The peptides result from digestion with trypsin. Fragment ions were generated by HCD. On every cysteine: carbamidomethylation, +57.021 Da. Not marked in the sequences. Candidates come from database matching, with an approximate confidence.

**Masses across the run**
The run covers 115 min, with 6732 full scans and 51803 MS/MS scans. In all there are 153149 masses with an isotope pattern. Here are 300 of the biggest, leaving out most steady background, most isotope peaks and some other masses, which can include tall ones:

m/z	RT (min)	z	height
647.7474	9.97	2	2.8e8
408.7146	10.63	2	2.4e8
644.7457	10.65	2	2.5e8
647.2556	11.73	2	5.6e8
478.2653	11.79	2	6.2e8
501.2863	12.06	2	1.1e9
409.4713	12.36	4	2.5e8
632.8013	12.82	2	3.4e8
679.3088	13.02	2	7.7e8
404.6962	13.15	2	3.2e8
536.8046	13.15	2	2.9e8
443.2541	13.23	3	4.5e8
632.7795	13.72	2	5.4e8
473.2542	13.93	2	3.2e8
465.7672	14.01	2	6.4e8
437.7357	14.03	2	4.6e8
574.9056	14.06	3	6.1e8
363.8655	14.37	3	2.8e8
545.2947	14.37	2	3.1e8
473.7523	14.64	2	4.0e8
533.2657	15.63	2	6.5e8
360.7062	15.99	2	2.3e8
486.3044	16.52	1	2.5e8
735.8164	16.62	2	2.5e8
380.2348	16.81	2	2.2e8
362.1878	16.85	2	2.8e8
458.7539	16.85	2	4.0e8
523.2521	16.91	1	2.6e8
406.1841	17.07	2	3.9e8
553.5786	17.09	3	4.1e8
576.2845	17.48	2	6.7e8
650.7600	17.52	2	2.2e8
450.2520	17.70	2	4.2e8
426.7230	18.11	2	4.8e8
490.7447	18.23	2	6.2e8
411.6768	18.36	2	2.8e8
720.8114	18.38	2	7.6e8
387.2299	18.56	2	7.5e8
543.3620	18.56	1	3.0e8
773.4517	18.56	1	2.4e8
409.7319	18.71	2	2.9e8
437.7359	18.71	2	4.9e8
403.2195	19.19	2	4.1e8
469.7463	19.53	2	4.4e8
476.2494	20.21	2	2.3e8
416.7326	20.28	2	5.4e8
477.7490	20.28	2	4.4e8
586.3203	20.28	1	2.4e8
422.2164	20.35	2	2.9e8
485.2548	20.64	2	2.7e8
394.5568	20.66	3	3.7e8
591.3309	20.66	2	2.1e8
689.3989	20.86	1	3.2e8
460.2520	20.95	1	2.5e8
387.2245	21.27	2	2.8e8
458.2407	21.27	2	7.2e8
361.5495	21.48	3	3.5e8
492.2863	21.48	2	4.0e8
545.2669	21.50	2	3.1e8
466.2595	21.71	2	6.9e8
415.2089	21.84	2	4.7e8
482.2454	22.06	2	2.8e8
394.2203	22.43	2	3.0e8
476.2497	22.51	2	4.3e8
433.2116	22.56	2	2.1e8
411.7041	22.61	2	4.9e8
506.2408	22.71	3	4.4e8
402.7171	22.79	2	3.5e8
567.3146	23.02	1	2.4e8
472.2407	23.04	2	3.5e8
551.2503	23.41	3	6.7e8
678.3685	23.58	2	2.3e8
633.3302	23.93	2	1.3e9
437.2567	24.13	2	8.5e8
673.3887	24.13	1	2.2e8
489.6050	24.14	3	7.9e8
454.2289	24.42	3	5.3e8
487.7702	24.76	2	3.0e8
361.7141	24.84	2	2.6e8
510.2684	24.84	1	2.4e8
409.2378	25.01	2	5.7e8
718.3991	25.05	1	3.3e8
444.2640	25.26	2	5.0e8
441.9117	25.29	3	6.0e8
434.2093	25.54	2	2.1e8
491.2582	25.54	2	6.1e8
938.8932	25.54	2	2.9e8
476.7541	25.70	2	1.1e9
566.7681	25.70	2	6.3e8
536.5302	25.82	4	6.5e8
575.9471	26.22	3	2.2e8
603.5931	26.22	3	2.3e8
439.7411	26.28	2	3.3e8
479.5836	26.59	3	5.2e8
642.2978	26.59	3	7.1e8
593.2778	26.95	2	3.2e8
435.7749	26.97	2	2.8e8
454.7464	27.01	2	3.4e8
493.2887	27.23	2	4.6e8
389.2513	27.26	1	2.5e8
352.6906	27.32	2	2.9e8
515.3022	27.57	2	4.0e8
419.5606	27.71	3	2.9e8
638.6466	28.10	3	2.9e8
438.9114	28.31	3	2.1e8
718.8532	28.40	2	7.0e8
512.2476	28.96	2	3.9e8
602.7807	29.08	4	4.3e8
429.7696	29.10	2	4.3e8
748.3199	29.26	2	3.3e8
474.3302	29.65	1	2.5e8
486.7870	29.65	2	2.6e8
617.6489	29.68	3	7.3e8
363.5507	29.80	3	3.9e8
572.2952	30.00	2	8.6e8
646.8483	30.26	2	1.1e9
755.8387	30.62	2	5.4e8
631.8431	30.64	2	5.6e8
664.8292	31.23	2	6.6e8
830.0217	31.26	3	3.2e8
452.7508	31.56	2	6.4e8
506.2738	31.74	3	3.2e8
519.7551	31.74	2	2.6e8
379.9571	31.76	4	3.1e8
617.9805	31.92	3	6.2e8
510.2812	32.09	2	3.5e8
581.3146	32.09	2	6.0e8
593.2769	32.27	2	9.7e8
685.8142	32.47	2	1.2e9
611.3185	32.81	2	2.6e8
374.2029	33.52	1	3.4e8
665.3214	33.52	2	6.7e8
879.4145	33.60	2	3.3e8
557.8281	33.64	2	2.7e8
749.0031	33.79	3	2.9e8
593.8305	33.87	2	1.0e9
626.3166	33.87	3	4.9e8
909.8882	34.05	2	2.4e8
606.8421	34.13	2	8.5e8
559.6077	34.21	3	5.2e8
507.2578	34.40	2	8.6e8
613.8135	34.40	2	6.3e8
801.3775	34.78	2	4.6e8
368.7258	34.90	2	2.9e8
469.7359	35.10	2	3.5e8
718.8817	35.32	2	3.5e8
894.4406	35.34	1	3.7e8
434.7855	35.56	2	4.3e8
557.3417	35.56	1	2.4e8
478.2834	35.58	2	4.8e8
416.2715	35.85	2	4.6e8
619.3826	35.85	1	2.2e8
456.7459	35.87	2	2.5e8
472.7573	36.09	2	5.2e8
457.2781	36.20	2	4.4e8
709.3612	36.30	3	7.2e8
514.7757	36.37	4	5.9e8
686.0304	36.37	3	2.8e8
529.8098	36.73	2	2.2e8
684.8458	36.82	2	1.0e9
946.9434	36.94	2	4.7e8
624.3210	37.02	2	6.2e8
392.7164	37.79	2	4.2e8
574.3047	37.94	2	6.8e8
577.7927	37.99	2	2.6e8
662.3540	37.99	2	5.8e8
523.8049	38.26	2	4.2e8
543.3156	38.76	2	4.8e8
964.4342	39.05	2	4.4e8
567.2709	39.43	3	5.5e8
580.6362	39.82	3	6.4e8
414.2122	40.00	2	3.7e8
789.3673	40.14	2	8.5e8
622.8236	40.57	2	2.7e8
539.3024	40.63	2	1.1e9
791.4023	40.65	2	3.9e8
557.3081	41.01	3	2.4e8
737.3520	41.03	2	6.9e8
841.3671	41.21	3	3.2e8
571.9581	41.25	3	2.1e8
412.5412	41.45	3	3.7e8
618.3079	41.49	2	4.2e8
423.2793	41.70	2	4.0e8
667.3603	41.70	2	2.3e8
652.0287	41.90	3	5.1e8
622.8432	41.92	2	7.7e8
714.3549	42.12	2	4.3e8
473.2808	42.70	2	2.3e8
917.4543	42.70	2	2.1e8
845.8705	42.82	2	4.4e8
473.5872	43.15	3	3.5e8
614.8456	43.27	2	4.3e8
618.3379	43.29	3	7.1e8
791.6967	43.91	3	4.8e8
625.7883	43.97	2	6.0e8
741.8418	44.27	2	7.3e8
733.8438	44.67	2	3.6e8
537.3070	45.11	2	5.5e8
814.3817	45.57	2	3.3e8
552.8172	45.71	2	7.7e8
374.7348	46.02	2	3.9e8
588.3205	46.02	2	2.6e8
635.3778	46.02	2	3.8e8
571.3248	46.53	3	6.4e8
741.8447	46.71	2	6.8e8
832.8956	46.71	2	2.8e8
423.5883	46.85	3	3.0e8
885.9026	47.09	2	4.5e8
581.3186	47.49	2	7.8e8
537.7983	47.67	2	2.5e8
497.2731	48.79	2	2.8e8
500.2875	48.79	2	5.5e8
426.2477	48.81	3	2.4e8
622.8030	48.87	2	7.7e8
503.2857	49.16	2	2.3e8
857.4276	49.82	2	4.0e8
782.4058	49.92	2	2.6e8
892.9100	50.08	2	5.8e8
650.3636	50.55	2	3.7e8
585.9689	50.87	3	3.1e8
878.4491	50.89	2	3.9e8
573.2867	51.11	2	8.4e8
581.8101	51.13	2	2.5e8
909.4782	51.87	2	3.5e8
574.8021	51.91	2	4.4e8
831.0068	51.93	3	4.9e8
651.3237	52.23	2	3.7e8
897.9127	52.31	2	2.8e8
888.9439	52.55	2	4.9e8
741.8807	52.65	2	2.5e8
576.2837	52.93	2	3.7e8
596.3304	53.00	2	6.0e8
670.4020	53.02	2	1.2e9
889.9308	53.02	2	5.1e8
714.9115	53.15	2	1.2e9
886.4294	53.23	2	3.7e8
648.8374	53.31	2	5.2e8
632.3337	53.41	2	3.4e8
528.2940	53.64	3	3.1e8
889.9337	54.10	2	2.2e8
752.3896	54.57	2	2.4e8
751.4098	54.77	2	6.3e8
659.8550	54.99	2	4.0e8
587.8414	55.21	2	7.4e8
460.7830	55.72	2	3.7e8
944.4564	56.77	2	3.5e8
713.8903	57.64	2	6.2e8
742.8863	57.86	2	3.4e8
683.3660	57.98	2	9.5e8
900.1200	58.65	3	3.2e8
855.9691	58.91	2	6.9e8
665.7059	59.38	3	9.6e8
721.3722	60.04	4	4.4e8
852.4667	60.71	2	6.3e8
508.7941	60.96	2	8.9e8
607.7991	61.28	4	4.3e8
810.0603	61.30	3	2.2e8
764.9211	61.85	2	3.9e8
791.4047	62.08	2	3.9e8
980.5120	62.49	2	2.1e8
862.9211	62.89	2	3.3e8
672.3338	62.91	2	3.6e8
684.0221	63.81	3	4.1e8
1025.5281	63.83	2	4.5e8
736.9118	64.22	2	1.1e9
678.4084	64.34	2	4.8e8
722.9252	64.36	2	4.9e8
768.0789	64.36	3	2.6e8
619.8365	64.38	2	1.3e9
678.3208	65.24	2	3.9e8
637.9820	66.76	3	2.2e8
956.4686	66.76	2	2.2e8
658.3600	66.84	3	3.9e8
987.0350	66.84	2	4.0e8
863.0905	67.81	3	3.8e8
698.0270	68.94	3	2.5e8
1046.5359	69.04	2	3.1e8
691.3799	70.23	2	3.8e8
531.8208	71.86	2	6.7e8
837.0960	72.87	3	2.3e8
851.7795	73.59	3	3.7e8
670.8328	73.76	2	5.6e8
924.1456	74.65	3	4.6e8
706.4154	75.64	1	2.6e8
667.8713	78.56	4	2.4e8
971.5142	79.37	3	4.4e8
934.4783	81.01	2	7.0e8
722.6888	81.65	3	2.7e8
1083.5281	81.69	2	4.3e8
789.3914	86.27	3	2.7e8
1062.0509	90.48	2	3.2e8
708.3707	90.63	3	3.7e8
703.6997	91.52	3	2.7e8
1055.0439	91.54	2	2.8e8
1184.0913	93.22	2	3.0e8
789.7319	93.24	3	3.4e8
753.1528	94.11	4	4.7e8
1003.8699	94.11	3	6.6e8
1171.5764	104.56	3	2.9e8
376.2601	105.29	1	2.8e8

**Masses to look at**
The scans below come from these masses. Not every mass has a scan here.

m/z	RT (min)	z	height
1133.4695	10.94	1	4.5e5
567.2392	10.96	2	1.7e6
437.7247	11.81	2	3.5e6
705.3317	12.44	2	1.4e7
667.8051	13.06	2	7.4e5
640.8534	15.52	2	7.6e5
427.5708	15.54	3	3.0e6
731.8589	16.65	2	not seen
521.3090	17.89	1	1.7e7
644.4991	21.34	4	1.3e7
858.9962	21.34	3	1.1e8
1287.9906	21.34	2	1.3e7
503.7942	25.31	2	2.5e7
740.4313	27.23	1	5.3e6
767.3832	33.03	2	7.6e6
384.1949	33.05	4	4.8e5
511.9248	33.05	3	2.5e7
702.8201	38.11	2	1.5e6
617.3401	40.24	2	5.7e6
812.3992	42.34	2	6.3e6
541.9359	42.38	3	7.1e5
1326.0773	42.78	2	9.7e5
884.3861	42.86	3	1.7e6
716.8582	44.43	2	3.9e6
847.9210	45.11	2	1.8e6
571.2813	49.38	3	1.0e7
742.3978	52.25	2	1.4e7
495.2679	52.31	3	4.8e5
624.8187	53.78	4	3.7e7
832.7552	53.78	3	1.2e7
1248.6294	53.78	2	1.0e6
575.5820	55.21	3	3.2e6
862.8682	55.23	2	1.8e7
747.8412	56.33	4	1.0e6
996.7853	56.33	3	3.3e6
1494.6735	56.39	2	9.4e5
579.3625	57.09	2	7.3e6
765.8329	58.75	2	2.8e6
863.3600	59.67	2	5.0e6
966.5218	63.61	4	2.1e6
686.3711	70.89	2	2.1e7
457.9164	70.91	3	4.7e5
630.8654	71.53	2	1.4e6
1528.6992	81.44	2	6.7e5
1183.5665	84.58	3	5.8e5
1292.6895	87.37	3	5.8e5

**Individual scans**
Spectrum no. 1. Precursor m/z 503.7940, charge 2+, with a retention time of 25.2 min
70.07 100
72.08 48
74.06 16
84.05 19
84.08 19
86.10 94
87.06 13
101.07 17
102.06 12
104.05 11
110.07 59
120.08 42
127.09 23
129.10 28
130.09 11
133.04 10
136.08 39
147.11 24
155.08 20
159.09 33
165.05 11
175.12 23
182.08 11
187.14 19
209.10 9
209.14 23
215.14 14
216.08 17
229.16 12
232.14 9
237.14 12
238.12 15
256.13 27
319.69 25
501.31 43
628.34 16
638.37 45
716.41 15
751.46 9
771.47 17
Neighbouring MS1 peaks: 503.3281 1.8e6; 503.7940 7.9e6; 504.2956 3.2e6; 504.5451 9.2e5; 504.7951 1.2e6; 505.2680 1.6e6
Interpreted peaks: 175.12 -> y1; 232.14 -> y2; 501.31 -> y5; 638.37 -> y6; 319.69 -> y6^2; 751.46 -> y7; 155.08 -> b2; 256.13 -> b3; 238.12 -> b3-H2O; 127.09 -> a2; 187.14 -> int(TL-CO); 215.14 -> int(TL); 70.07 -> P immonium; 72.08 -> V immonium; 74.06 -> T immonium; 86.10 -> L/I immonium; 110.07 -> H immonium
Best match: GPTLHGVIGR (99%)

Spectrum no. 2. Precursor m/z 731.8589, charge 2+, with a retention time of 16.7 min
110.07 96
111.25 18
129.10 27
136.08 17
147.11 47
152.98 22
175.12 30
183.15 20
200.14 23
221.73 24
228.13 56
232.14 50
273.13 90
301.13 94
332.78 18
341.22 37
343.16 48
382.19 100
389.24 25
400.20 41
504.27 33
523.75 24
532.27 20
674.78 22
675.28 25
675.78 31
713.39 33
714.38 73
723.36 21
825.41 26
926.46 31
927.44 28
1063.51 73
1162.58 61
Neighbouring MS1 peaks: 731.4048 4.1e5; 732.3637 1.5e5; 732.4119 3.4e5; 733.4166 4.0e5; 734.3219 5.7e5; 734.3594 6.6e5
Interpreted peaks: 175.12 -> y1; 232.14 -> y2; 825.41 -> y7; 926.46 -> y8; 1063.51 -> y9; 532.27 -> y9^2; 1162.58 -> y10; 301.13 -> b2; 400.20 -> b3; 523.75 -> y9-NH3^2; 382.19 -> b3-H2O; 273.13 -> a2; 110.07 -> H immonium; 136.08 -> Y immonium
Best match: HYVHTTSYLEGR (99%)

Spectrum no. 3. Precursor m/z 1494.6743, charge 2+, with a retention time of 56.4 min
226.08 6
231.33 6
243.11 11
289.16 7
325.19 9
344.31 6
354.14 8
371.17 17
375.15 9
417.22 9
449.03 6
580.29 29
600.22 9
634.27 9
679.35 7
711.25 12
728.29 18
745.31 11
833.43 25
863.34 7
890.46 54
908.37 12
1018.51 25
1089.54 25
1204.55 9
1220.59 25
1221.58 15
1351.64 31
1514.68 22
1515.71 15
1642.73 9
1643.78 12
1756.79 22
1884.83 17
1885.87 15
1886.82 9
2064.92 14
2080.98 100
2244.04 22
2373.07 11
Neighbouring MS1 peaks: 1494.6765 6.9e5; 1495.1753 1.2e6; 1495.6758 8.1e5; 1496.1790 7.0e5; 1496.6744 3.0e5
Interpreted peaks: 289.16 -> y2; 417.22 -> y3; 580.29 -> y4; 679.35 -> y5; 833.43 -> y7; 890.46 -> y8; 1018.51 -> y9; 1089.54 -> y10; 1220.59 -> y11; 1351.64 -> y12; 1514.68 -> y13; 1642.73 -> y14; 1756.79 -> y15; 1884.83 -> y16; 2080.98 -> y18; 2244.04 -> y19; 375.15 -> b3; 745.31 -> b6; 908.37 -> b7; 600.22 -> b5-NH3; 728.29 -> b6-NH3; 243.11 -> int(QN); 325.19 -> int(PVQ); 371.17 -> int(QNQ)
Best match: WGMQNQYPVQNQYMMAQGPGVYQNR (99%)

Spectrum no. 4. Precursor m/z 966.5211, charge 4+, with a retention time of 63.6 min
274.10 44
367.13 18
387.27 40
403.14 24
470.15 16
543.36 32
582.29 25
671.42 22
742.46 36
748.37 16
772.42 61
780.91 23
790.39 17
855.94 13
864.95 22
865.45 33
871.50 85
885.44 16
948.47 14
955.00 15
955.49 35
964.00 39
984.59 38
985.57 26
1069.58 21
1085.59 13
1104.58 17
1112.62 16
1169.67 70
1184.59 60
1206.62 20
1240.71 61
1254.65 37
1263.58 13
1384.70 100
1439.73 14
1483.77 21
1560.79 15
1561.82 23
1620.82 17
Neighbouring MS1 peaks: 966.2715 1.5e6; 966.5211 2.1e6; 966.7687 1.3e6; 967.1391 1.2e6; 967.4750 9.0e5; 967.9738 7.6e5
Interpreted peaks: 387.27 -> y3; 543.36 -> y5; 671.42 -> y6; 742.46 -> y7; 871.50 -> y8; 984.59 -> y9; 1169.67 -> y11; 1240.71 -> y12; 1206.62 -> b12; 1560.79 -> b16; 780.91 -> b16^2; 864.95 -> b18^2; 964.00 -> b20^2; 1104.58 -> b23^2; 1254.65 -> b27^2; 855.94 -> b18-H2O^2; 955.00 -> b20-H2O^2; 955.49 -> b20-NH3^2
Best match: EVTGSDHKPGVVPVSAPAPTPLAGGADIAGQIEAQGVLVR picked at isotope +2 (90%)

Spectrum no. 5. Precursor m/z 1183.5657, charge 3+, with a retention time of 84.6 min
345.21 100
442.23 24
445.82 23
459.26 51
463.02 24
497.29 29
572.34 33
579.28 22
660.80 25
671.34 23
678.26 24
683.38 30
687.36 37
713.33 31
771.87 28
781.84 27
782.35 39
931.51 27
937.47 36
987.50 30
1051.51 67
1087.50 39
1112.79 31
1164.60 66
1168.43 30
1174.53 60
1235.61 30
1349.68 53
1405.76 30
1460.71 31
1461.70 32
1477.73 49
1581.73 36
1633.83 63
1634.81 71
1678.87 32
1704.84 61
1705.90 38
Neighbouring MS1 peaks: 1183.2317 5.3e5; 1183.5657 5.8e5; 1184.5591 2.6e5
Interpreted peaks: 345.21 -> y3; 459.26 -> y4; 572.34 -> y5; 687.36 -> y6; 937.47 -> y8; 1051.51 -> y9; 1164.60 -> y10; 1235.61 -> y11; 1349.68 -> y12; 1477.73 -> y13; 1633.83 -> y15; 1704.84 -> y16; 497.29 -> b4; 683.38 -> b6; 1087.50 -> b10; 1174.53 -> b11; 442.23 -> y4-NH3; 1460.71 -> y13-NH3; 1461.70 -> y13-NH3 M+1
Best match: HVLFSVSDSDSYSSSLMAGVQNAINSYDLNPTK picked at isotope +2 (99%)

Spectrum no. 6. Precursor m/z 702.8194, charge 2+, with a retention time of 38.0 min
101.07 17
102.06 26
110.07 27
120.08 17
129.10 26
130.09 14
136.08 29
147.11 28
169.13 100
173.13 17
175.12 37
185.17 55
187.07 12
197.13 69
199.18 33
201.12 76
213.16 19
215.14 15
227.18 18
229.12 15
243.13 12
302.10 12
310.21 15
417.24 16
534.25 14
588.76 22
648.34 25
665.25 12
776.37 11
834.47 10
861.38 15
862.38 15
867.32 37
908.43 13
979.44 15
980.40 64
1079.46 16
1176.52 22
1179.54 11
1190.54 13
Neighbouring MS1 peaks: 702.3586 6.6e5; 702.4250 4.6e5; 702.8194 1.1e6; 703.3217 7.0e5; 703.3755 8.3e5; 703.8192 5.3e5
Interpreted peaks: 147.11 -> y1; 665.25 -> y5; 867.32 -> y7; 980.40 -> y8; 1079.46 -> y9; 1176.52 -> y10; 588.76 -> y10^2; 229.12 -> b2; 129.10 -> y1-H2O; 130.09 -> y1-NH3; 201.12 -> a2; 310.21 -> int(IPV); 102.06 -> E immonium
Best match: DIPVLSDCDNEK (99%)

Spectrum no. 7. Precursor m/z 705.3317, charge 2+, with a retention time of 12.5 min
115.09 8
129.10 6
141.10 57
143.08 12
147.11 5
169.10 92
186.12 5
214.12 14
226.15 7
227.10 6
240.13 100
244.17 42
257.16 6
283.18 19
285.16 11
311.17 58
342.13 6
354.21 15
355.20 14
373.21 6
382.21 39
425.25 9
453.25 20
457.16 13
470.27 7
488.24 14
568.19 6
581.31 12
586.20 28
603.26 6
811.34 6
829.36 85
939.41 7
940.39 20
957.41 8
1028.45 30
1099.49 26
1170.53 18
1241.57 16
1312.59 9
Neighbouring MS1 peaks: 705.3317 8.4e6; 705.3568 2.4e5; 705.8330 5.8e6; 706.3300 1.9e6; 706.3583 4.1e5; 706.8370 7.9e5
Interpreted peaks: no assignments
Best match: not identified

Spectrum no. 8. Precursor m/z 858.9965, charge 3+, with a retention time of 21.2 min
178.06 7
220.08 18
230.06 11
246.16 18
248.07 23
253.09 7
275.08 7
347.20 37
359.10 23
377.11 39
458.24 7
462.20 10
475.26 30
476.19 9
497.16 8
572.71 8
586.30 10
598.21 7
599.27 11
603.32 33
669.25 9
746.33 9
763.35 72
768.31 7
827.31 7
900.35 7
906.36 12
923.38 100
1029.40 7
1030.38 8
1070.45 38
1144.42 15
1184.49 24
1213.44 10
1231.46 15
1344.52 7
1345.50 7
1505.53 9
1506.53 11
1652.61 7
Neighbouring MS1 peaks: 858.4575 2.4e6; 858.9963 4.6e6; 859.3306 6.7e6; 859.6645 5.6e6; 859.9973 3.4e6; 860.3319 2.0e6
Interpreted peaks: 246.16 -> y2; 347.20 -> y3; 475.26 -> y4; 603.32 -> y5; 763.35 -> y6; 923.38 -> y7; 462.20 -> y7^2; 1070.45 -> y8; 1184.49 -> y9; 1344.52 -> y10; 248.07 -> b2; 377.11 -> b3; 476.19 -> b4; 900.35 -> b8; 1029.40 -> b9; 1144.42 -> b10; 572.71 -> b10^2; 1231.46 -> b11; 1505.53 -> b13; 1652.61 -> b14; 458.24 -> y4-NH3; 586.30 -> y5-NH3; 746.33 -> y6-NH3; 906.36 -> y7-NH3; 230.06 -> b2-H2O; 359.10 -> b3-H2O; 1213.44 -> b11-H2O; 220.08 -> a2; 253.09 -> int(HD); 275.08 -> int(CN); 497.16 -> int(HDED); 1506.53 -> b13 M+1
Best match: CSEVATHDEDSCNFCCQQTAR (99%)

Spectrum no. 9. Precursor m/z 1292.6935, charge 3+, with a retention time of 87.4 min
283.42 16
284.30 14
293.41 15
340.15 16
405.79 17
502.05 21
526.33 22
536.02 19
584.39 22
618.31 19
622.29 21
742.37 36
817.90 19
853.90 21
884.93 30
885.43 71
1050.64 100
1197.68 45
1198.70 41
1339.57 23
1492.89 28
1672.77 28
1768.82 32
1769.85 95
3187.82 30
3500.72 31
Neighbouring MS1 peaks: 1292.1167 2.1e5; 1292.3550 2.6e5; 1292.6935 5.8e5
Interpreted peaks: 1050.64 -> y11; 1197.68 -> y12; 1492.89 -> y15; 742.37 -> b6
Best match: REDLIDGTFSLSNIGNIGGTYASPVVFPPQVAIGAIGK picked at isotope +2 (55%)

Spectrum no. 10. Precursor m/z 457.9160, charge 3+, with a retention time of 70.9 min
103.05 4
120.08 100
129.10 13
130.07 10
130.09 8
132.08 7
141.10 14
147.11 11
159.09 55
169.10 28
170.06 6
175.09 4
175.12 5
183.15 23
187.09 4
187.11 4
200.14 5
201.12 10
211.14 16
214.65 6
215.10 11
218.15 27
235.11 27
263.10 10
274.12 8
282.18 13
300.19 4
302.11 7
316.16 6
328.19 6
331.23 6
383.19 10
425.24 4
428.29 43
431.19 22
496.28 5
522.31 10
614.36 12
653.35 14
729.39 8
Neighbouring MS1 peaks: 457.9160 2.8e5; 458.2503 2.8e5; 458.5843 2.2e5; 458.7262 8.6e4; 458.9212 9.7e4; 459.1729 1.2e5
Interpreted peaks: 147.11 -> y1; 218.15 -> y2; 331.23 -> y3; 428.29 -> y4; 214.65 -> y4^2; 614.36 -> y5; 729.39 -> y6; 215.10 -> b2; 328.19 -> b3; 425.24 -> b4; 496.28 -> b5; 129.10 -> y1-H2O; 130.09 -> y1-NH3; 200.14 -> y2-H2O; 201.12 -> y2-NH3; 187.11 -> a2; 300.19 -> a3; 141.10 -> int(PA-CO); 169.10 -> int(PA); 183.15 -> int(IP-CO); 211.14 -> int(IP); 235.11 -> int(FD-CO); 263.10 -> int(FD); 274.12 -> int(DW-CO); 282.18 -> int(IPA); 302.11 -> int(DW); 316.16 -> int(PAF); 431.19 -> int(PAFD); 120.08 -> F immonium; 159.09 -> W immonium
Best match: VDIPAFDWPIAK (99%)

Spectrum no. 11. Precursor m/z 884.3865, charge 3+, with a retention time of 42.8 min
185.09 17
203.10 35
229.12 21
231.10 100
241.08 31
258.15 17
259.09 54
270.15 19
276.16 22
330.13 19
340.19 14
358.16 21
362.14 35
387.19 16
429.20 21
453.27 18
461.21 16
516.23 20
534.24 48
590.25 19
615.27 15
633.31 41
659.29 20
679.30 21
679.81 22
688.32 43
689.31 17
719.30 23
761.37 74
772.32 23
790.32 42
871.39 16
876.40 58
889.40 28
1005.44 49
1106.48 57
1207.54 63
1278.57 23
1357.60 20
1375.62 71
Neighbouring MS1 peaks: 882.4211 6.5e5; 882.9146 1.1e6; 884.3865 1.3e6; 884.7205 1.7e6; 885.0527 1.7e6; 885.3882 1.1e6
Interpreted peaks: 276.16 -> y2; 203.10 -> y3^2; 534.24 -> y4; 633.31 -> y5; 761.37 -> y7; 876.40 -> y8; 1005.44 -> y9; 1106.48 -> y10; 1207.54 -> y11; 1278.57 -> y12; 1375.62 -> y13; 688.32 -> y13^2; 231.10 -> b2; 362.14 -> b3; 461.21 -> b4; 590.25 -> b5; 719.30 -> b6; 790.32 -> b7; 889.40 -> b8; 258.15 -> y2-H2O; 387.19 -> y3-H2O; 516.23 -> y4-H2O; 679.30 -> y13-H2O^2; 772.32 -> b7-H2O; 871.39 -> b8-H2O; 229.12 -> int(VE); 241.08 -> int(EE-H2O); 259.09 -> int(EE); 270.15 -> int(PAT); 330.13 -> int(EEA); 358.16 -> int(VEE); 429.20 -> int(VEEA); 615.27 -> int(PATTED)
Best match: TEMVEEAVEEEPATTEDGAVEEEK (99%)

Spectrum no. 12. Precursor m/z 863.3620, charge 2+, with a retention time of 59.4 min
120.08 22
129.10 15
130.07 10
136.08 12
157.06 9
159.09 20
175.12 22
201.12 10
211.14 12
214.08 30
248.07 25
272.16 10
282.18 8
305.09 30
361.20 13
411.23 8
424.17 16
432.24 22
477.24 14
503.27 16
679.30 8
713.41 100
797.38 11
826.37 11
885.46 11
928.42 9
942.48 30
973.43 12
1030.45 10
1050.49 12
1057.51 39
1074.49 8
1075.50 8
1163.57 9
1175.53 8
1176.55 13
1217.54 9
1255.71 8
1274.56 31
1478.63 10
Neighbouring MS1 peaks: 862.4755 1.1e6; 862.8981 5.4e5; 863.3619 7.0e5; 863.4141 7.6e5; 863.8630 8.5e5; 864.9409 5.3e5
Interpreted peaks: 175.12 -> y1; 361.20 -> y2; 432.24 -> y3; 503.27 -> y4; 713.41 -> y6; 885.46 -> y8; 942.48 -> y9; 1057.51 -> y10; 1217.54 -> y11; 1274.56 -> y12; 1478.63 -> y14; 248.07 -> b2; 305.09 -> b3; 211.14 -> int(PL); 282.18 -> int(PLA); 120.08 -> F immonium; 159.09 -> W immonium
Best match: SCGFGCN[+0.9840]GGDPLAAWR (99%)

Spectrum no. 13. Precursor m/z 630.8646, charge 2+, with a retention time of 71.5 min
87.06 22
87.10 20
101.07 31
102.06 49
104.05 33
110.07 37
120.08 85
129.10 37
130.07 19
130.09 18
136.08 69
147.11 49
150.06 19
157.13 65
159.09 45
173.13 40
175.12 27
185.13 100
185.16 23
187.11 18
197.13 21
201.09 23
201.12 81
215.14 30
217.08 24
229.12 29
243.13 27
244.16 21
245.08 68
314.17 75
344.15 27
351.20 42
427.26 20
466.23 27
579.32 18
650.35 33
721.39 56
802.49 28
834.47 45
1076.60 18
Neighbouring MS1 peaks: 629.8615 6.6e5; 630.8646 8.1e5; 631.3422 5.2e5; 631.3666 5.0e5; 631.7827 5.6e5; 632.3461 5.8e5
Interpreted peaks: 147.11 -> y1; 351.20 -> y3; 466.23 -> y4; 579.32 -> y5; 650.35 -> y6; 721.39 -> y7; 834.47 -> y8; 1076.60 -> y10; 185.13 -> b2; 314.17 -> b3; 427.26 -> b4; 129.10 -> y1-H2O; 130.09 -> y1-NH3; 157.13 -> a2; 201.09 -> int(AE); 201.12 -> int(ID-CO); 215.14 -> int(EL-CO); 229.12 -> int(ID); 243.13 -> int(EL); 102.06 -> E immonium; 120.08 -> F immonium
Best match: IAELLAAIDGFK (99%)

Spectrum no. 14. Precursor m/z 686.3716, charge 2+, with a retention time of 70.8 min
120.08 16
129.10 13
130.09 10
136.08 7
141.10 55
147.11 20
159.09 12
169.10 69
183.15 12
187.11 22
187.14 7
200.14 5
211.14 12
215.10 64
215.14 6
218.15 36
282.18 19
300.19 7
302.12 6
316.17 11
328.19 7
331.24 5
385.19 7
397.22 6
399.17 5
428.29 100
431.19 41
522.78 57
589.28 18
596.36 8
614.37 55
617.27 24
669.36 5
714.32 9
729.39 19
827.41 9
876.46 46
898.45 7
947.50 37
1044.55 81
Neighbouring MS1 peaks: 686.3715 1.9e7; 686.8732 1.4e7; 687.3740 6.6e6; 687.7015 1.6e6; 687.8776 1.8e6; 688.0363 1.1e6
Same neutral mass as scan 10, in a different charge state and at about the same time. Recurring here: that scan's b2, b3, y1, y2, y3, y4, y5 and y6.
Interpreted peaks: 147.11 -> y1; 218.15 -> y2; 331.24 -> y3; 428.29 -> y4; 614.37 -> y5; 729.39 -> y6; 876.46 -> y7; 947.50 -> y8; 1044.55 -> y9; 522.78 -> y9^2; 215.10 -> b2; 328.19 -> b3; 129.10 -> y1-H2O; 130.09 -> y1-NH3; 200.14 -> y2-H2O; 187.11 -> a2; 300.19 -> a3; 141.10 -> int(PA-CO); 169.10 -> int(PA); 183.15 -> int(IP-CO); 211.14 -> int(IP); 282.18 -> int(IPA); 302.12 -> int(DW); 316.17 -> int(PAF); 397.22 -> int(WPI); 399.17 -> int(DWP); 431.19 -> int(PAFD); 617.27 -> int(PAFDW); 714.32 -> int(PAFDWP); 120.08 -> F immonium; 159.09 -> W immonium
Best match: VDIPAFDWPIAK (99%)

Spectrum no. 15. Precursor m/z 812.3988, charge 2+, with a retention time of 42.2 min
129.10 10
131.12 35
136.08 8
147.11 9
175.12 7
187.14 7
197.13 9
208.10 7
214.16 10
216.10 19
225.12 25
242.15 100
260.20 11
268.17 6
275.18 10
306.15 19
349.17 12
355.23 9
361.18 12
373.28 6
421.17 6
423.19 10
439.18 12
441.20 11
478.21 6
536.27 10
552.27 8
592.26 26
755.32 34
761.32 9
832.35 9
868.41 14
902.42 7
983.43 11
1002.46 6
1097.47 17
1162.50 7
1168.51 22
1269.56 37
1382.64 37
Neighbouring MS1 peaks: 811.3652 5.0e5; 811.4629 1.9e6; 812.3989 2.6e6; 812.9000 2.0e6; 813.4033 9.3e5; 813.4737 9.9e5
Interpreted peaks: 147.11 -> y1; 349.17 -> y3; 478.21 -> y4; 592.26 -> y5; 755.32 -> y6; 868.41 -> y7; 983.43 -> y8; 1097.47 -> y9; 1168.51 -> y10; 1269.56 -> y11; 1382.64 -> y12; 242.15 -> b2; 355.23 -> b3; 129.10 -> y1-H2O; 225.12 -> b2-NH3; 214.16 -> a2; 136.08 -> Y immonium
Best match: LQLTANDIYNESDK (99%)

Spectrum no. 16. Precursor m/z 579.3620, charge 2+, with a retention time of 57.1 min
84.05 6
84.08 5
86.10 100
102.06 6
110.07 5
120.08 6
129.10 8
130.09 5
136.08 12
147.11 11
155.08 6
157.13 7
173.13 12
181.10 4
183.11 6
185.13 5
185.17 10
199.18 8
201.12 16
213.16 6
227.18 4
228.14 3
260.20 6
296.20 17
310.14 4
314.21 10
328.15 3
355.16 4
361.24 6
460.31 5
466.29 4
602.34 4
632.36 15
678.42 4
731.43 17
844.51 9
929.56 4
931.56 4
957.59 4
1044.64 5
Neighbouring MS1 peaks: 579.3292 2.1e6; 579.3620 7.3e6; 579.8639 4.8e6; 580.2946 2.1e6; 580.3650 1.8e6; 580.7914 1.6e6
Interpreted peaks: 147.11 -> y1; 260.20 -> y2; 361.24 -> y3; 460.31 -> y4; 632.36 -> y6; 731.43 -> y7; 844.51 -> y8; 957.59 -> y9; 1044.64 -> y10; 201.12 -> b2; 314.21 -> b3; 129.10 -> y1-H2O; 130.09 -> y1-NH3; 183.11 -> b2-H2O; 296.20 -> b3-H2O; 173.13 -> a2; 185.17 -> int(LV-CO); 199.18 -> int(LL-CO); 213.16 -> int(LV); 227.18 -> int(LL); 84.08 -> K-NH3 immonium; 86.10 -> L/I immonium
Best match: ISLLVGDVTIK (99%)

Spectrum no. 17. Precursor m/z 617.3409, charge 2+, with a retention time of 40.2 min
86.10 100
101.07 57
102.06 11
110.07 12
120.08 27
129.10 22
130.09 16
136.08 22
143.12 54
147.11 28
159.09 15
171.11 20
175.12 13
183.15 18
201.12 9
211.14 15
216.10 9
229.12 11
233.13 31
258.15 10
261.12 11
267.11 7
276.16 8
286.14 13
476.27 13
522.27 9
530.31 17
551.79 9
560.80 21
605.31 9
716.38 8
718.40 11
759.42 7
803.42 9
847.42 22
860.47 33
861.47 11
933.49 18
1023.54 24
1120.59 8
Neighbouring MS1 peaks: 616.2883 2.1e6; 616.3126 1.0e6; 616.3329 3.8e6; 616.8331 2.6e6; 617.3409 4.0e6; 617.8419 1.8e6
Interpreted peaks: 147.11 -> y1; 759.42 -> y6; 860.47 -> y7; 1023.54 -> y8; 1120.59 -> y9; 560.80 -> y9^2; 211.14 -> b2; 129.10 -> y1-H2O; 130.09 -> y1-NH3; 551.79 -> y9-H2O^2; 183.15 -> a2; 86.10 -> L/I immonium; 101.07 -> Q immonium; 102.06 -> E immonium; 136.08 -> Y immonium
Best match: LPYTEEQLIK (99%)

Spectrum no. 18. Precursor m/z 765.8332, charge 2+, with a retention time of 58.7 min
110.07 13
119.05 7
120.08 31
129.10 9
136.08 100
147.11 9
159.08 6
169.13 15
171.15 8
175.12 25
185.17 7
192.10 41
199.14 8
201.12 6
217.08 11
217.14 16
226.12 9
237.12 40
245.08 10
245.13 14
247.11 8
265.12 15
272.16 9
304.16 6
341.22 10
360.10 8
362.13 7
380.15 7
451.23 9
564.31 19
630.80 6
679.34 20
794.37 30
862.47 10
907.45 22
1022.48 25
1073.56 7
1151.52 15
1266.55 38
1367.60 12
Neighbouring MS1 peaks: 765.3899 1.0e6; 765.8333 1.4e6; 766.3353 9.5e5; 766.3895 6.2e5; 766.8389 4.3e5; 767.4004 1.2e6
Interpreted peaks: 175.12 -> y1; 304.16 -> y2; 451.23 -> y3; 564.31 -> y4; 679.34 -> y5; 794.37 -> y6; 907.45 -> y7; 1022.48 -> y8; 1151.52 -> y9; 1266.55 -> y10; 1367.60 -> y11; 265.12 -> b2; 380.15 -> b3; 247.11 -> b2-H2O; 362.13 -> b3-H2O; 237.12 -> a2; 217.08 -> int(TD); 245.08 -> int(DE); 360.10 -> int(DED); 120.08 -> F immonium; 136.08 -> Y immonium
Best match: YTDEDIDDLFER (99%)

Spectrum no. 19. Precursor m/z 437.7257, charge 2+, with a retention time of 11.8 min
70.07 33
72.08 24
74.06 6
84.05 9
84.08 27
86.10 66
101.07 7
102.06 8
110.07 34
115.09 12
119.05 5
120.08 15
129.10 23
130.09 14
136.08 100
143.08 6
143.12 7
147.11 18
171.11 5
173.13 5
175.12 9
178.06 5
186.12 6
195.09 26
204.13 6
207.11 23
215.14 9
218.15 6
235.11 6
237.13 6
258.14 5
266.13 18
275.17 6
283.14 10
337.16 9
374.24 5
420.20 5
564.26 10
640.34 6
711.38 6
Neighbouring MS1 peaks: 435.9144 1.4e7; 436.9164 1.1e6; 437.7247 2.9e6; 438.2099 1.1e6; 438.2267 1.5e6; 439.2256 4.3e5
Interpreted peaks: 147.11 -> y1; 204.13 -> y2; 275.17 -> y3; 374.24 -> y4; 640.34 -> y6; 711.38 -> y7; 235.11 -> b2; 129.10 -> y1-H2O; 130.09 -> y1-NH3; 186.12 -> y2-H2O; 258.14 -> y3-NH3; 207.11 -> a2; 143.12 -> int(VA-CO); 171.11 -> int(VA); 237.13 -> int(HV); 72.08 -> V immonium; 84.05 -> E-H2O immonium; 84.08 -> K-NH3 immonium; 102.06 -> E immonium; 110.07 -> H immonium; 136.08 -> Y immonium
Best match: YAEHVAGK (99%)

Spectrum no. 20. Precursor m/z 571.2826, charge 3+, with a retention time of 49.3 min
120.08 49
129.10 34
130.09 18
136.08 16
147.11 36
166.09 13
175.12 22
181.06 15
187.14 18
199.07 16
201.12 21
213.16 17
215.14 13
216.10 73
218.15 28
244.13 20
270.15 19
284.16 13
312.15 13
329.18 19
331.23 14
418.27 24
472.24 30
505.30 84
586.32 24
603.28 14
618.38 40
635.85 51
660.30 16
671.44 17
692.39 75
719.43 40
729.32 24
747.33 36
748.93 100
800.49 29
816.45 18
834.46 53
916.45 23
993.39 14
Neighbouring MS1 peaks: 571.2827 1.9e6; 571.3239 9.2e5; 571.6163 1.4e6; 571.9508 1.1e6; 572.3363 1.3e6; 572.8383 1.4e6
Interpreted peaks: 147.11 -> y1; 218.15 -> y2; 331.23 -> y3; 418.27 -> y4; 505.30 -> y5; 618.38 -> y6; 719.43 -> y7; 834.46 -> y8; 244.13 -> b2; 472.24 -> b4; 603.28 -> b5; 660.30 -> b6; 747.33 -> b7; 993.39 -> b9; 129.10 -> y1-H2O; 130.09 -> y1-NH3; 201.12 -> y2-NH3; 816.45 -> y8-H2O; 729.32 -> b7-H2O; 187.14 -> int(TL-CO); 215.14 -> int(TL)
Best match: KDEVMGSMDTLSSLAK (99%)

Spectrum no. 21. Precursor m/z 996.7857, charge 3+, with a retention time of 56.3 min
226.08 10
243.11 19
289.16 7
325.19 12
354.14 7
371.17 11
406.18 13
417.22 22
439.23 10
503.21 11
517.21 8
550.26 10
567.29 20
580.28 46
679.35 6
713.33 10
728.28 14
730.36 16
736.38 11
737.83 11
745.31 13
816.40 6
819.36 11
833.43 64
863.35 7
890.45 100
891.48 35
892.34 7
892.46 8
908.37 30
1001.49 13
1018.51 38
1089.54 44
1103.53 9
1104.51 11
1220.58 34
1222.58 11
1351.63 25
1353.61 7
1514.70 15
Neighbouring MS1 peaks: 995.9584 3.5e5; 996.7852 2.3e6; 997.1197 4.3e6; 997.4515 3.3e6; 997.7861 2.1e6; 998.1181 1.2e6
The same neutral mass as scan 3, in a different charge state and at about the same time. Recurring here: scan 3's y5, y7, y8, y9, y10, y11, y12 and y13.
Interpreted peaks: 289.16 -> y2; 417.22 -> y3; 580.28 -> y4; 679.35 -> y5; 736.38 -> y6; 833.43 -> y7; 890.45 -> y8; 1018.51 -> y9; 1089.54 -> y10; 1220.58 -> y11; 1351.63 -> y12; 1514.70 -> y13; 503.21 -> b4; 745.31 -> b6; 908.37 -> b7; 816.40 -> y7-NH3; 1001.49 -> y9-NH3; 728.28 -> b6-NH3; 243.11 -> int(QN); 325.19 -> int(PVQ); 371.17 -> int(QNQ); 406.18 -> int(NQY); 439.23 -> int(PVQN); 567.29 -> int(PVQNQ); 730.36 -> int(PVQNQY)
Best match: WGMQNQYPVQNQYMMAQGPGVYQNR (99%)

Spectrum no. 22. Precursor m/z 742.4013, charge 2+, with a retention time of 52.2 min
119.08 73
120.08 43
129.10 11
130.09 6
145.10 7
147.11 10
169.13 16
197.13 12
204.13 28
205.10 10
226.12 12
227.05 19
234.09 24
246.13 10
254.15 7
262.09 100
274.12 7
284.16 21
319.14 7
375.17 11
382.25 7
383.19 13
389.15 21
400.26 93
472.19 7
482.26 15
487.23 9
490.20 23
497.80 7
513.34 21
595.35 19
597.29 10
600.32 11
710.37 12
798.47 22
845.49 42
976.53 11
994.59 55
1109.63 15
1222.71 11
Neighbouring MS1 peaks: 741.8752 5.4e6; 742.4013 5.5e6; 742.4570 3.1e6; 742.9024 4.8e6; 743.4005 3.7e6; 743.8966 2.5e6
Interpreted peaks: 147.11 -> y1; 204.13 -> y2; 400.26 -> y4; 513.34 -> y5; 798.47 -> y8; 994.59 -> y10; 497.80 -> y10^2; 1109.63 -> y11; 1222.71 -> y12; 262.09 -> b2; 375.17 -> b3; 490.20 -> b4; 129.10 -> y1-H2O; 130.09 -> y1-NH3; 382.25 -> y4-H2O; 472.19 -> b4-H2O; 234.09 -> a2; 169.13 -> int(PV-CO); 197.13 -> int(PV); 246.13 -> int(CL-CO); 254.15 -> int(PVG); 274.12 -> int(CL); 383.19 -> int(PVGE); 389.15 -> int(CLD); 482.26 -> int(PVGEV); 595.35 -> int(PVGEVL)
Best match: TCLDPVGEVLPVGK (90%)

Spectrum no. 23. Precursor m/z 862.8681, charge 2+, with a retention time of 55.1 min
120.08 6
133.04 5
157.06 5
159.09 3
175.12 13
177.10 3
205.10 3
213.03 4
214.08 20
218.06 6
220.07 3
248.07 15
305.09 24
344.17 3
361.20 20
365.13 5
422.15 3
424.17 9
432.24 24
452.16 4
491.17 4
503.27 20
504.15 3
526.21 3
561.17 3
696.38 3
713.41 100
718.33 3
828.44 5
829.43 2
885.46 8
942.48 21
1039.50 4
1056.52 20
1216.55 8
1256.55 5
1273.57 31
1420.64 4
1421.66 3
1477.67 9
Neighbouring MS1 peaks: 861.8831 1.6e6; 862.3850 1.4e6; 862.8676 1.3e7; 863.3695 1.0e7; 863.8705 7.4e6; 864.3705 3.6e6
Against scan 12, this peptide measures about 0.99 Da lighter. Shared peaks include that scan's b3, y1, y2, y3, y4, y6, y8 and y9. Shifted by that mass: that scan's y10 to 1056.52, y11 to 1216.55, y12 to 1273.57, y14 to 1477.67.
Interpreted peaks: 175.12 -> y1; 361.20 -> y2; 432.24 -> y3; 503.27 -> y4; 713.41 -> y6; 828.44 -> y7; 885.46 -> y8; 942.48 -> y9; 1056.52 -> y10; 1216.55 -> y11; 1273.57 -> y12; 1420.64 -> y13; 1477.67 -> y14; 248.07 -> b2; 305.09 -> b3; 452.16 -> b4; 344.17 -> y2-NH3; 696.38 -> y6-NH3; 1039.50 -> y10-NH3; 1256.55 -> y12-NH3; 491.17 -> b5-H2O; 220.07 -> a2; 424.17 -> a4; 177.10 -> int(GF-CO); 205.10 -> int(GF); 218.06 -> int(CG); 365.13 -> int(CGF); 422.15 -> int(CGFG); 120.08 -> F immonium; 133.04 -> C(cam) immonium; 159.09 -> W immonium
Best match: SCGFGCNGGDPLAAWR (99%)

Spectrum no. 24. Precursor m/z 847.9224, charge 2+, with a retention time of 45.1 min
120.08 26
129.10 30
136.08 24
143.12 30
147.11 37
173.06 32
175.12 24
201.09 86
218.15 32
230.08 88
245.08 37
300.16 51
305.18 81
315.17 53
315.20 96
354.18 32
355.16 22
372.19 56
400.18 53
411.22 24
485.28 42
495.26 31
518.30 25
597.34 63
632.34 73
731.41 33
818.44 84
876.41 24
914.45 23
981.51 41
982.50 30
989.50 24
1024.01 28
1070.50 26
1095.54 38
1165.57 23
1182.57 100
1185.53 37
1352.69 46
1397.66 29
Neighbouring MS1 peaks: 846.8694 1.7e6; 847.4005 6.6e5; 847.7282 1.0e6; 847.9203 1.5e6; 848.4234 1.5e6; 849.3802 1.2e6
Interpreted peaks: 147.11 -> y1; 218.15 -> y2; 305.18 -> y3; 518.30 -> y5; 632.34 -> y6; 731.41 -> y7; 818.44 -> y8; 981.51 -> y9; 1095.54 -> y10; 1182.57 -> y11; 1352.69 -> y13; 173.06 -> b2; 230.08 -> b3; 400.18 -> b5; 129.10 -> y1-H2O; 1165.57 -> y11-NH3; 495.26 -> b6-H2O; 372.19 -> a5; 315.17 -> int(LSN); 136.08 -> Y immonium
Best match: N[+0.9840]GGLGLSNYSVNNVSAK (98%)

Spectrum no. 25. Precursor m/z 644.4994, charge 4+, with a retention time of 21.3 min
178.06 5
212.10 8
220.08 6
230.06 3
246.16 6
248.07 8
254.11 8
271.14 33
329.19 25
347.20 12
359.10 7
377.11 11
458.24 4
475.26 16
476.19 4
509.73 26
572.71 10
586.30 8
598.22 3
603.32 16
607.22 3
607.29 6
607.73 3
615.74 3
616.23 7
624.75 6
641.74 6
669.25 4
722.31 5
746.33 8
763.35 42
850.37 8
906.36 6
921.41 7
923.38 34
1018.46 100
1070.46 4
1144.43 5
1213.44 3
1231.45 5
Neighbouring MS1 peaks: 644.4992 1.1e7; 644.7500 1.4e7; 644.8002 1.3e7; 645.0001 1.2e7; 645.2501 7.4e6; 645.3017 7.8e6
Same neutral mass as scan 8, in a different charge state and at about the same time. The peaks in common include scan 8's b11, y2, y3, y4, y5, y6, y7 and y8.
Interpreted peaks: 246.16 -> y2; 347.20 -> y3; 475.26 -> y4; 603.32 -> y5; 763.35 -> y6; 923.38 -> y7; 1070.46 -> y8; 248.07 -> b2; 377.11 -> b3; 476.19 -> b4; 1144.43 -> b10; 572.71 -> b10^2; 1231.45 -> b11; 616.23 -> b11^2; 329.19 -> y3-H2O; 458.24 -> y4-NH3; 586.30 -> y5-NH3; 746.33 -> y6-NH3; 906.36 -> y7-NH3; 230.06 -> b2-H2O; 359.10 -> b3-H2O; 1213.44 -> b11-H2O; 220.08 -> a2
Best match: CSEVATHDEDSCNFCCQQTAR (99%)
Probably mixed in: NGVPAQDYDGPR [z=2] - 271.14 -> b3; 607.29 -> y5; 722.31 -> y6; 850.37 -> y7; 921.41 -> y8; 1018.46 -> y9

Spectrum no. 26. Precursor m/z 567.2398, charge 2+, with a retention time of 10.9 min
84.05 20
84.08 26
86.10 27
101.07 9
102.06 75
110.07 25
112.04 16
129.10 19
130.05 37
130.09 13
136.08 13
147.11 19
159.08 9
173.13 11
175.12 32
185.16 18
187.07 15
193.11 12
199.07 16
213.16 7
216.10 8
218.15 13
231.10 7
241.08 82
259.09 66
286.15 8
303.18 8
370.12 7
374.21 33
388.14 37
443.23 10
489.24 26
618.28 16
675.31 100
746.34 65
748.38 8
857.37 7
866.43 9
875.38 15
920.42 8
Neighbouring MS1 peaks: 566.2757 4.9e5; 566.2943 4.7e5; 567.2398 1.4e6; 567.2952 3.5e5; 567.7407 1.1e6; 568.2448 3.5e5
Interpreted peaks: 175.12 -> y1; 303.18 -> y2; 374.21 -> y3; 489.24 -> y4; 618.28 -> y5; 675.31 -> y6; 746.34 -> y7; 875.38 -> y8; 130.05 -> b1; 259.09 -> b2; 388.14 -> b3; 286.15 -> y2-NH3; 857.37 -> y8-H2O; 241.08 -> b2-H2O; 370.12 -> b3-H2O; 102.06 -> a1; 231.10 -> a2; 159.08 -> int(GE-CO); 187.07 -> int(GE); 84.05 -> E-H2O immonium; 101.07 -> Q immonium
Best match: [+42.0106]-SEEAGEDAQR (99%)

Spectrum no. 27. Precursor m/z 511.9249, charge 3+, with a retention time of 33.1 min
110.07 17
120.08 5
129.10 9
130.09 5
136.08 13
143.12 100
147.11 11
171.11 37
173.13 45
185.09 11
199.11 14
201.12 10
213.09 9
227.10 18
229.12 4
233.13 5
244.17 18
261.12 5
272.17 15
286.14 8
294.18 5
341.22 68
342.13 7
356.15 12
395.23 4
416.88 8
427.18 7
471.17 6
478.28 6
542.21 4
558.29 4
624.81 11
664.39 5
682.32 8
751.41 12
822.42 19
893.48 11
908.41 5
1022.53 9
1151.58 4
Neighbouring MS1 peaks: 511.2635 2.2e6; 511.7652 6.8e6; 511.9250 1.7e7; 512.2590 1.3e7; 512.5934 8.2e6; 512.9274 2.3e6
Interpreted peaks: 147.11 -> y1; 244.17 -> y2; 341.22 -> y3; 478.28 -> y4; 751.41 -> y7; 893.48 -> y9; 1022.53 -> y10; 1151.58 -> y11; 624.81 -> y12^2; 416.88 -> y12^3; 682.32 -> y13^2; 171.11 -> b2; 286.14 -> b3; 129.10 -> y1-H2O; 130.09 -> y1-NH3; 143.12 -> a2; 185.09 -> int(DP-CO); 199.11 -> int(PE-CO); 201.12 -> int(LD-CO); 213.09 -> int(DP); 227.10 -> int(PE); 229.12 -> int(LD); 342.13 -> int(DPE); 356.15 -> int(PEE); 427.18 -> int(PEEA); 471.17 -> int(DPEE); 110.07 -> H immonium
Best match: GLDPEEAASSVHPPK (99%)

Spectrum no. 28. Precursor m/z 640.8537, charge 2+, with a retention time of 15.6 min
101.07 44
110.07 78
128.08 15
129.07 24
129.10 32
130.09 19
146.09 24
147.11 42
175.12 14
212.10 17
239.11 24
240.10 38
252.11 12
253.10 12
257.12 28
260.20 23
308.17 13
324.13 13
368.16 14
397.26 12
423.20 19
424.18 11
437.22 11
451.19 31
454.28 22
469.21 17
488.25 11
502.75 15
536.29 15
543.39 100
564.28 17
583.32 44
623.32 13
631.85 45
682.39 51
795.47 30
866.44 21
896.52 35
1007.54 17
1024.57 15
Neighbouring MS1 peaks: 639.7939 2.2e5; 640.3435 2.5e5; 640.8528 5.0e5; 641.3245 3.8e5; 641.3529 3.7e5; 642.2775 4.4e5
Interpreted peaks: 147.11 -> y1; 260.20 -> y2; 397.26 -> y3; 454.28 -> y4; 583.32 -> y5; 682.39 -> y6; 795.47 -> y7; 896.52 -> y8; 1024.57 -> y9; 257.12 -> b2; 129.10 -> y1-H2O; 130.09 -> y1-NH3; 239.11 -> b2-H2O; 240.10 -> b2-NH3; 368.16 -> b3-NH3; 469.21 -> b4-NH3; 866.44 -> b8-H2O; 101.07 -> a1; 631.85 -> parent-H2O^2; 308.17 -> int(GHI); 324.13 -> int(EGH); 423.20 -> int(VEGH); 437.22 -> int(EGHI); 110.07 -> H immonium
Best match: QQQTIVEGHIK (99%)

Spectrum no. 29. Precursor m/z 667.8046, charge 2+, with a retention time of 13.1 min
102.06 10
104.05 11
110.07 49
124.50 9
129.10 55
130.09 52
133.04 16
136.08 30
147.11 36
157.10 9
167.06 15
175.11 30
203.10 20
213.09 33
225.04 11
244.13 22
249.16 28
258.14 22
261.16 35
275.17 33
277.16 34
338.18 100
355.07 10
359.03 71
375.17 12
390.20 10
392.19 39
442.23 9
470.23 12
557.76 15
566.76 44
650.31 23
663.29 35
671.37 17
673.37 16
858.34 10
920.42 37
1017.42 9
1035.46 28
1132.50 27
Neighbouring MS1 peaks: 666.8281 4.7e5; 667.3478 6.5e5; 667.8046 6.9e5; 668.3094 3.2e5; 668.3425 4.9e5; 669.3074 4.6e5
Interpreted peaks: 147.11 -> y1; 275.17 -> y2; 390.20 -> y3; 663.29 -> y6; 920.42 -> y9; 1035.46 -> y10; 1132.50 -> y11; 566.76 -> y11^2; 203.10 -> b2; 129.10 -> y1-H2O; 130.09 -> y1-NH3; 258.14 -> y2-NH3; 557.76 -> y11-H2O^2; 175.11 -> a2; 470.23 -> int(PDSGL)
Best match: TTPDSGLGTDDQK (90%)

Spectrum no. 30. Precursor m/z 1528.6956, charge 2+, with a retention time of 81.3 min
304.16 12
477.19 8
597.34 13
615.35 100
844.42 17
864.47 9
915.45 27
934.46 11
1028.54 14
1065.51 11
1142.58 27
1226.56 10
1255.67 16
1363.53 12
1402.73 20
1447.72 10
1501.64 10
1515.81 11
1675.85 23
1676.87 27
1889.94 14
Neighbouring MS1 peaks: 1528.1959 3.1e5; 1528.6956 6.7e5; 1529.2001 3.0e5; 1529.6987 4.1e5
Interpreted peaks: 304.16 -> y2; 615.35 -> y5; 844.42 -> y7; 915.45 -> y8; 1028.54 -> y9; 1142.58 -> y10; 1255.67 -> y11; 1402.73 -> y12; 1515.81 -> y13; 1675.85 -> y14; 597.34 -> y5-H2O; 1363.53 -> b12-NH3
Best match: QDFEENGSMENVCLFLNLANDPTIER picked at isotope +1 (55%) / QDFEENGSMEN[+0.9840]VCLFLNLANDPTIER (20%) / QDFEEN[+0.9840]GSMENVCLFLNLANDPTIER (15%)

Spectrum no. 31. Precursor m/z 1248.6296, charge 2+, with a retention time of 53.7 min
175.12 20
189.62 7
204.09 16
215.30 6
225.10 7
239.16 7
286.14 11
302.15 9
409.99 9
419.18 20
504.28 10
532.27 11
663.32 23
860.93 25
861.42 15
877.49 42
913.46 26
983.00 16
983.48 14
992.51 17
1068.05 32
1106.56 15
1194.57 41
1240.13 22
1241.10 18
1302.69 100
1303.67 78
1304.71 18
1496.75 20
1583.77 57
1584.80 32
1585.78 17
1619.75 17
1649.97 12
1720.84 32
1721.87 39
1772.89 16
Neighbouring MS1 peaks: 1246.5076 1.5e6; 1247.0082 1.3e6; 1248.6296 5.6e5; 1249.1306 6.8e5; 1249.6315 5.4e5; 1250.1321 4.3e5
Interpreted peaks: 175.12 -> y1; 877.49 -> y7; 992.51 -> y8; 1106.56 -> y9; 1302.69 -> y11; 1496.75 -> y13; 1583.77 -> y14; 1720.84 -> y15; 860.93 -> y15^2; 983.00 -> y17^2; 1068.05 -> y19^2; 532.27 -> b5; 663.32 -> b6; 913.46 -> b8; 1194.57 -> b11; 1619.75 -> b15; 1240.13 -> parent-NH3^2; 225.10 -> int(HS); 286.14 -> int(DGL); 302.15 -> int(GLM); 419.18 -> int(HSGH)
Best match: FVDGLMIHSGHPVNDYIQQAVR (99%)

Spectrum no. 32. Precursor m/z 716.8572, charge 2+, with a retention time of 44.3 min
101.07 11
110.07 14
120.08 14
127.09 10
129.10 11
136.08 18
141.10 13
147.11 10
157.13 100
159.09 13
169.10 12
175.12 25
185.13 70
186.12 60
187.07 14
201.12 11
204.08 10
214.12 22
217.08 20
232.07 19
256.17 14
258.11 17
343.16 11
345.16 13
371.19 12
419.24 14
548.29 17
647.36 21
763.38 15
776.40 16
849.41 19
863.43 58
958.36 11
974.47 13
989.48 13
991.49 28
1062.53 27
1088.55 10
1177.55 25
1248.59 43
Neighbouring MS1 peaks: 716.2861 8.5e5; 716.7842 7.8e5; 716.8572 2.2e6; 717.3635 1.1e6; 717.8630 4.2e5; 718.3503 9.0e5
Interpreted peaks: 175.12 -> y1; 419.24 -> y3; 548.29 -> y4; 647.36 -> y5; 776.40 -> y6; 863.43 -> y7; 991.49 -> y8; 1062.53 -> y9; 1177.55 -> y10; 1248.59 -> y11; 185.13 -> b2; 256.17 -> b3; 371.19 -> b4; 974.47 -> y8-NH3; 157.13 -> a2; 187.07 -> int(AD); 217.08 -> int(SE); 258.11 -> int(ADA); 101.07 -> Q immonium
Best match: AIADAQSEVEMLR (99%)

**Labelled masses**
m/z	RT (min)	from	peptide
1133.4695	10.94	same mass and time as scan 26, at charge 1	[+42.0106]-SEEAGEDAQR
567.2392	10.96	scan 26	[+42.0106]-SEEAGEDAQR
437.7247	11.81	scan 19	YAEHVAGK
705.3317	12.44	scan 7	unlabelled
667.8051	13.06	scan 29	TTPDSGLGTDDQK
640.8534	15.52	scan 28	QQQTIVEGHIK
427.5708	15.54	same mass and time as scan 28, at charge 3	QQQTIVEGHIK
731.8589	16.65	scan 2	HYVHTTSYLEGR
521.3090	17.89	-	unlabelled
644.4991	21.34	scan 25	CSEVATHDEDSCNFCCQQTAR
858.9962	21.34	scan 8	CSEVATHDEDSCNFCCQQTAR
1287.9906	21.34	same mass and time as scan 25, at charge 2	CSEVATHDEDSCNFCCQQTAR
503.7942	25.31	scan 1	GPTLHGVIGR
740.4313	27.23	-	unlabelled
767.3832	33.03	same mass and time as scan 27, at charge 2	GLDPEEAASSVHPPK
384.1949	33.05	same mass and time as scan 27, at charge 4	GLDPEEAASSVHPPK
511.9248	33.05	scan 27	GLDPEEAASSVHPPK
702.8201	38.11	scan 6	DIPVLSDCDNEK
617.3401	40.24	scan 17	LPYTEEQLIK
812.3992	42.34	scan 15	LQLTANDIYNESDK
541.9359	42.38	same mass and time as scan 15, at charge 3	LQLTANDIYNESDK
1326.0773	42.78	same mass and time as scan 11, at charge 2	TEMVEEAVEEEPATTEDGAVEEEK
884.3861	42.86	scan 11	TEMVEEAVEEEPATTEDGAVEEEK
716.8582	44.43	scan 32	AIADAQSEVEMLR
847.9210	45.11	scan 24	N[+0.9840]GGLGLSNYSVNNVSAK
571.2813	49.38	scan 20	KDEVMGSMDTLSSLAK
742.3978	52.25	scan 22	TCLDPVGEVLPVGK
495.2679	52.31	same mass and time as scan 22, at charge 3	TCLDPVGEVLPVGK
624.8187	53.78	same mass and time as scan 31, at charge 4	FVDGLMIHSGHPVNDYIQQAVR
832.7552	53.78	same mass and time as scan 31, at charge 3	FVDGLMIHSGHPVNDYIQQAVR
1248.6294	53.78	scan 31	FVDGLMIHSGHPVNDYIQQAVR
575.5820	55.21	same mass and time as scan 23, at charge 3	SCGFGCNGGDPLAAWR
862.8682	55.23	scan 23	SCGFGCNGGDPLAAWR
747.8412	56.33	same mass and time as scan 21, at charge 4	WGMQNQYPVQNQYMMAQGPGVYQNR
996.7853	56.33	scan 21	WGMQNQYPVQNQYMMAQGPGVYQNR
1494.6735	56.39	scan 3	WGMQNQYPVQNQYMMAQGPGVYQNR
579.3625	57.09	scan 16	ISLLVGDVTIK
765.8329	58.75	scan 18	YTDEDIDDLFER
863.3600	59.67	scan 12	SCGFGCN[+0.9840]GGDPLAAWR
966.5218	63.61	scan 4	EVTGSDHKPGVVPVSAPAPTPLAGGADIAGQIEAQGVLVR picked at isotope +2
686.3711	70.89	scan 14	VDIPAFDWPIAK
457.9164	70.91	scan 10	VDIPAFDWPIAK
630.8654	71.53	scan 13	IAELLAAIDGFK
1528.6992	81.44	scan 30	QDFEENGSMENVCLFLNLANDPTIER picked at isotope +1 (uncertain)
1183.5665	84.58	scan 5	HVLFSVSDSDSYSSSLMAGVQNAINSYDLNPTK picked at isotope +2
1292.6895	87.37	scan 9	REDLIDGTFSLSNIGNIGGTYASPVVFPPQVAIGAIGK picked at isotope +2 (uncertain)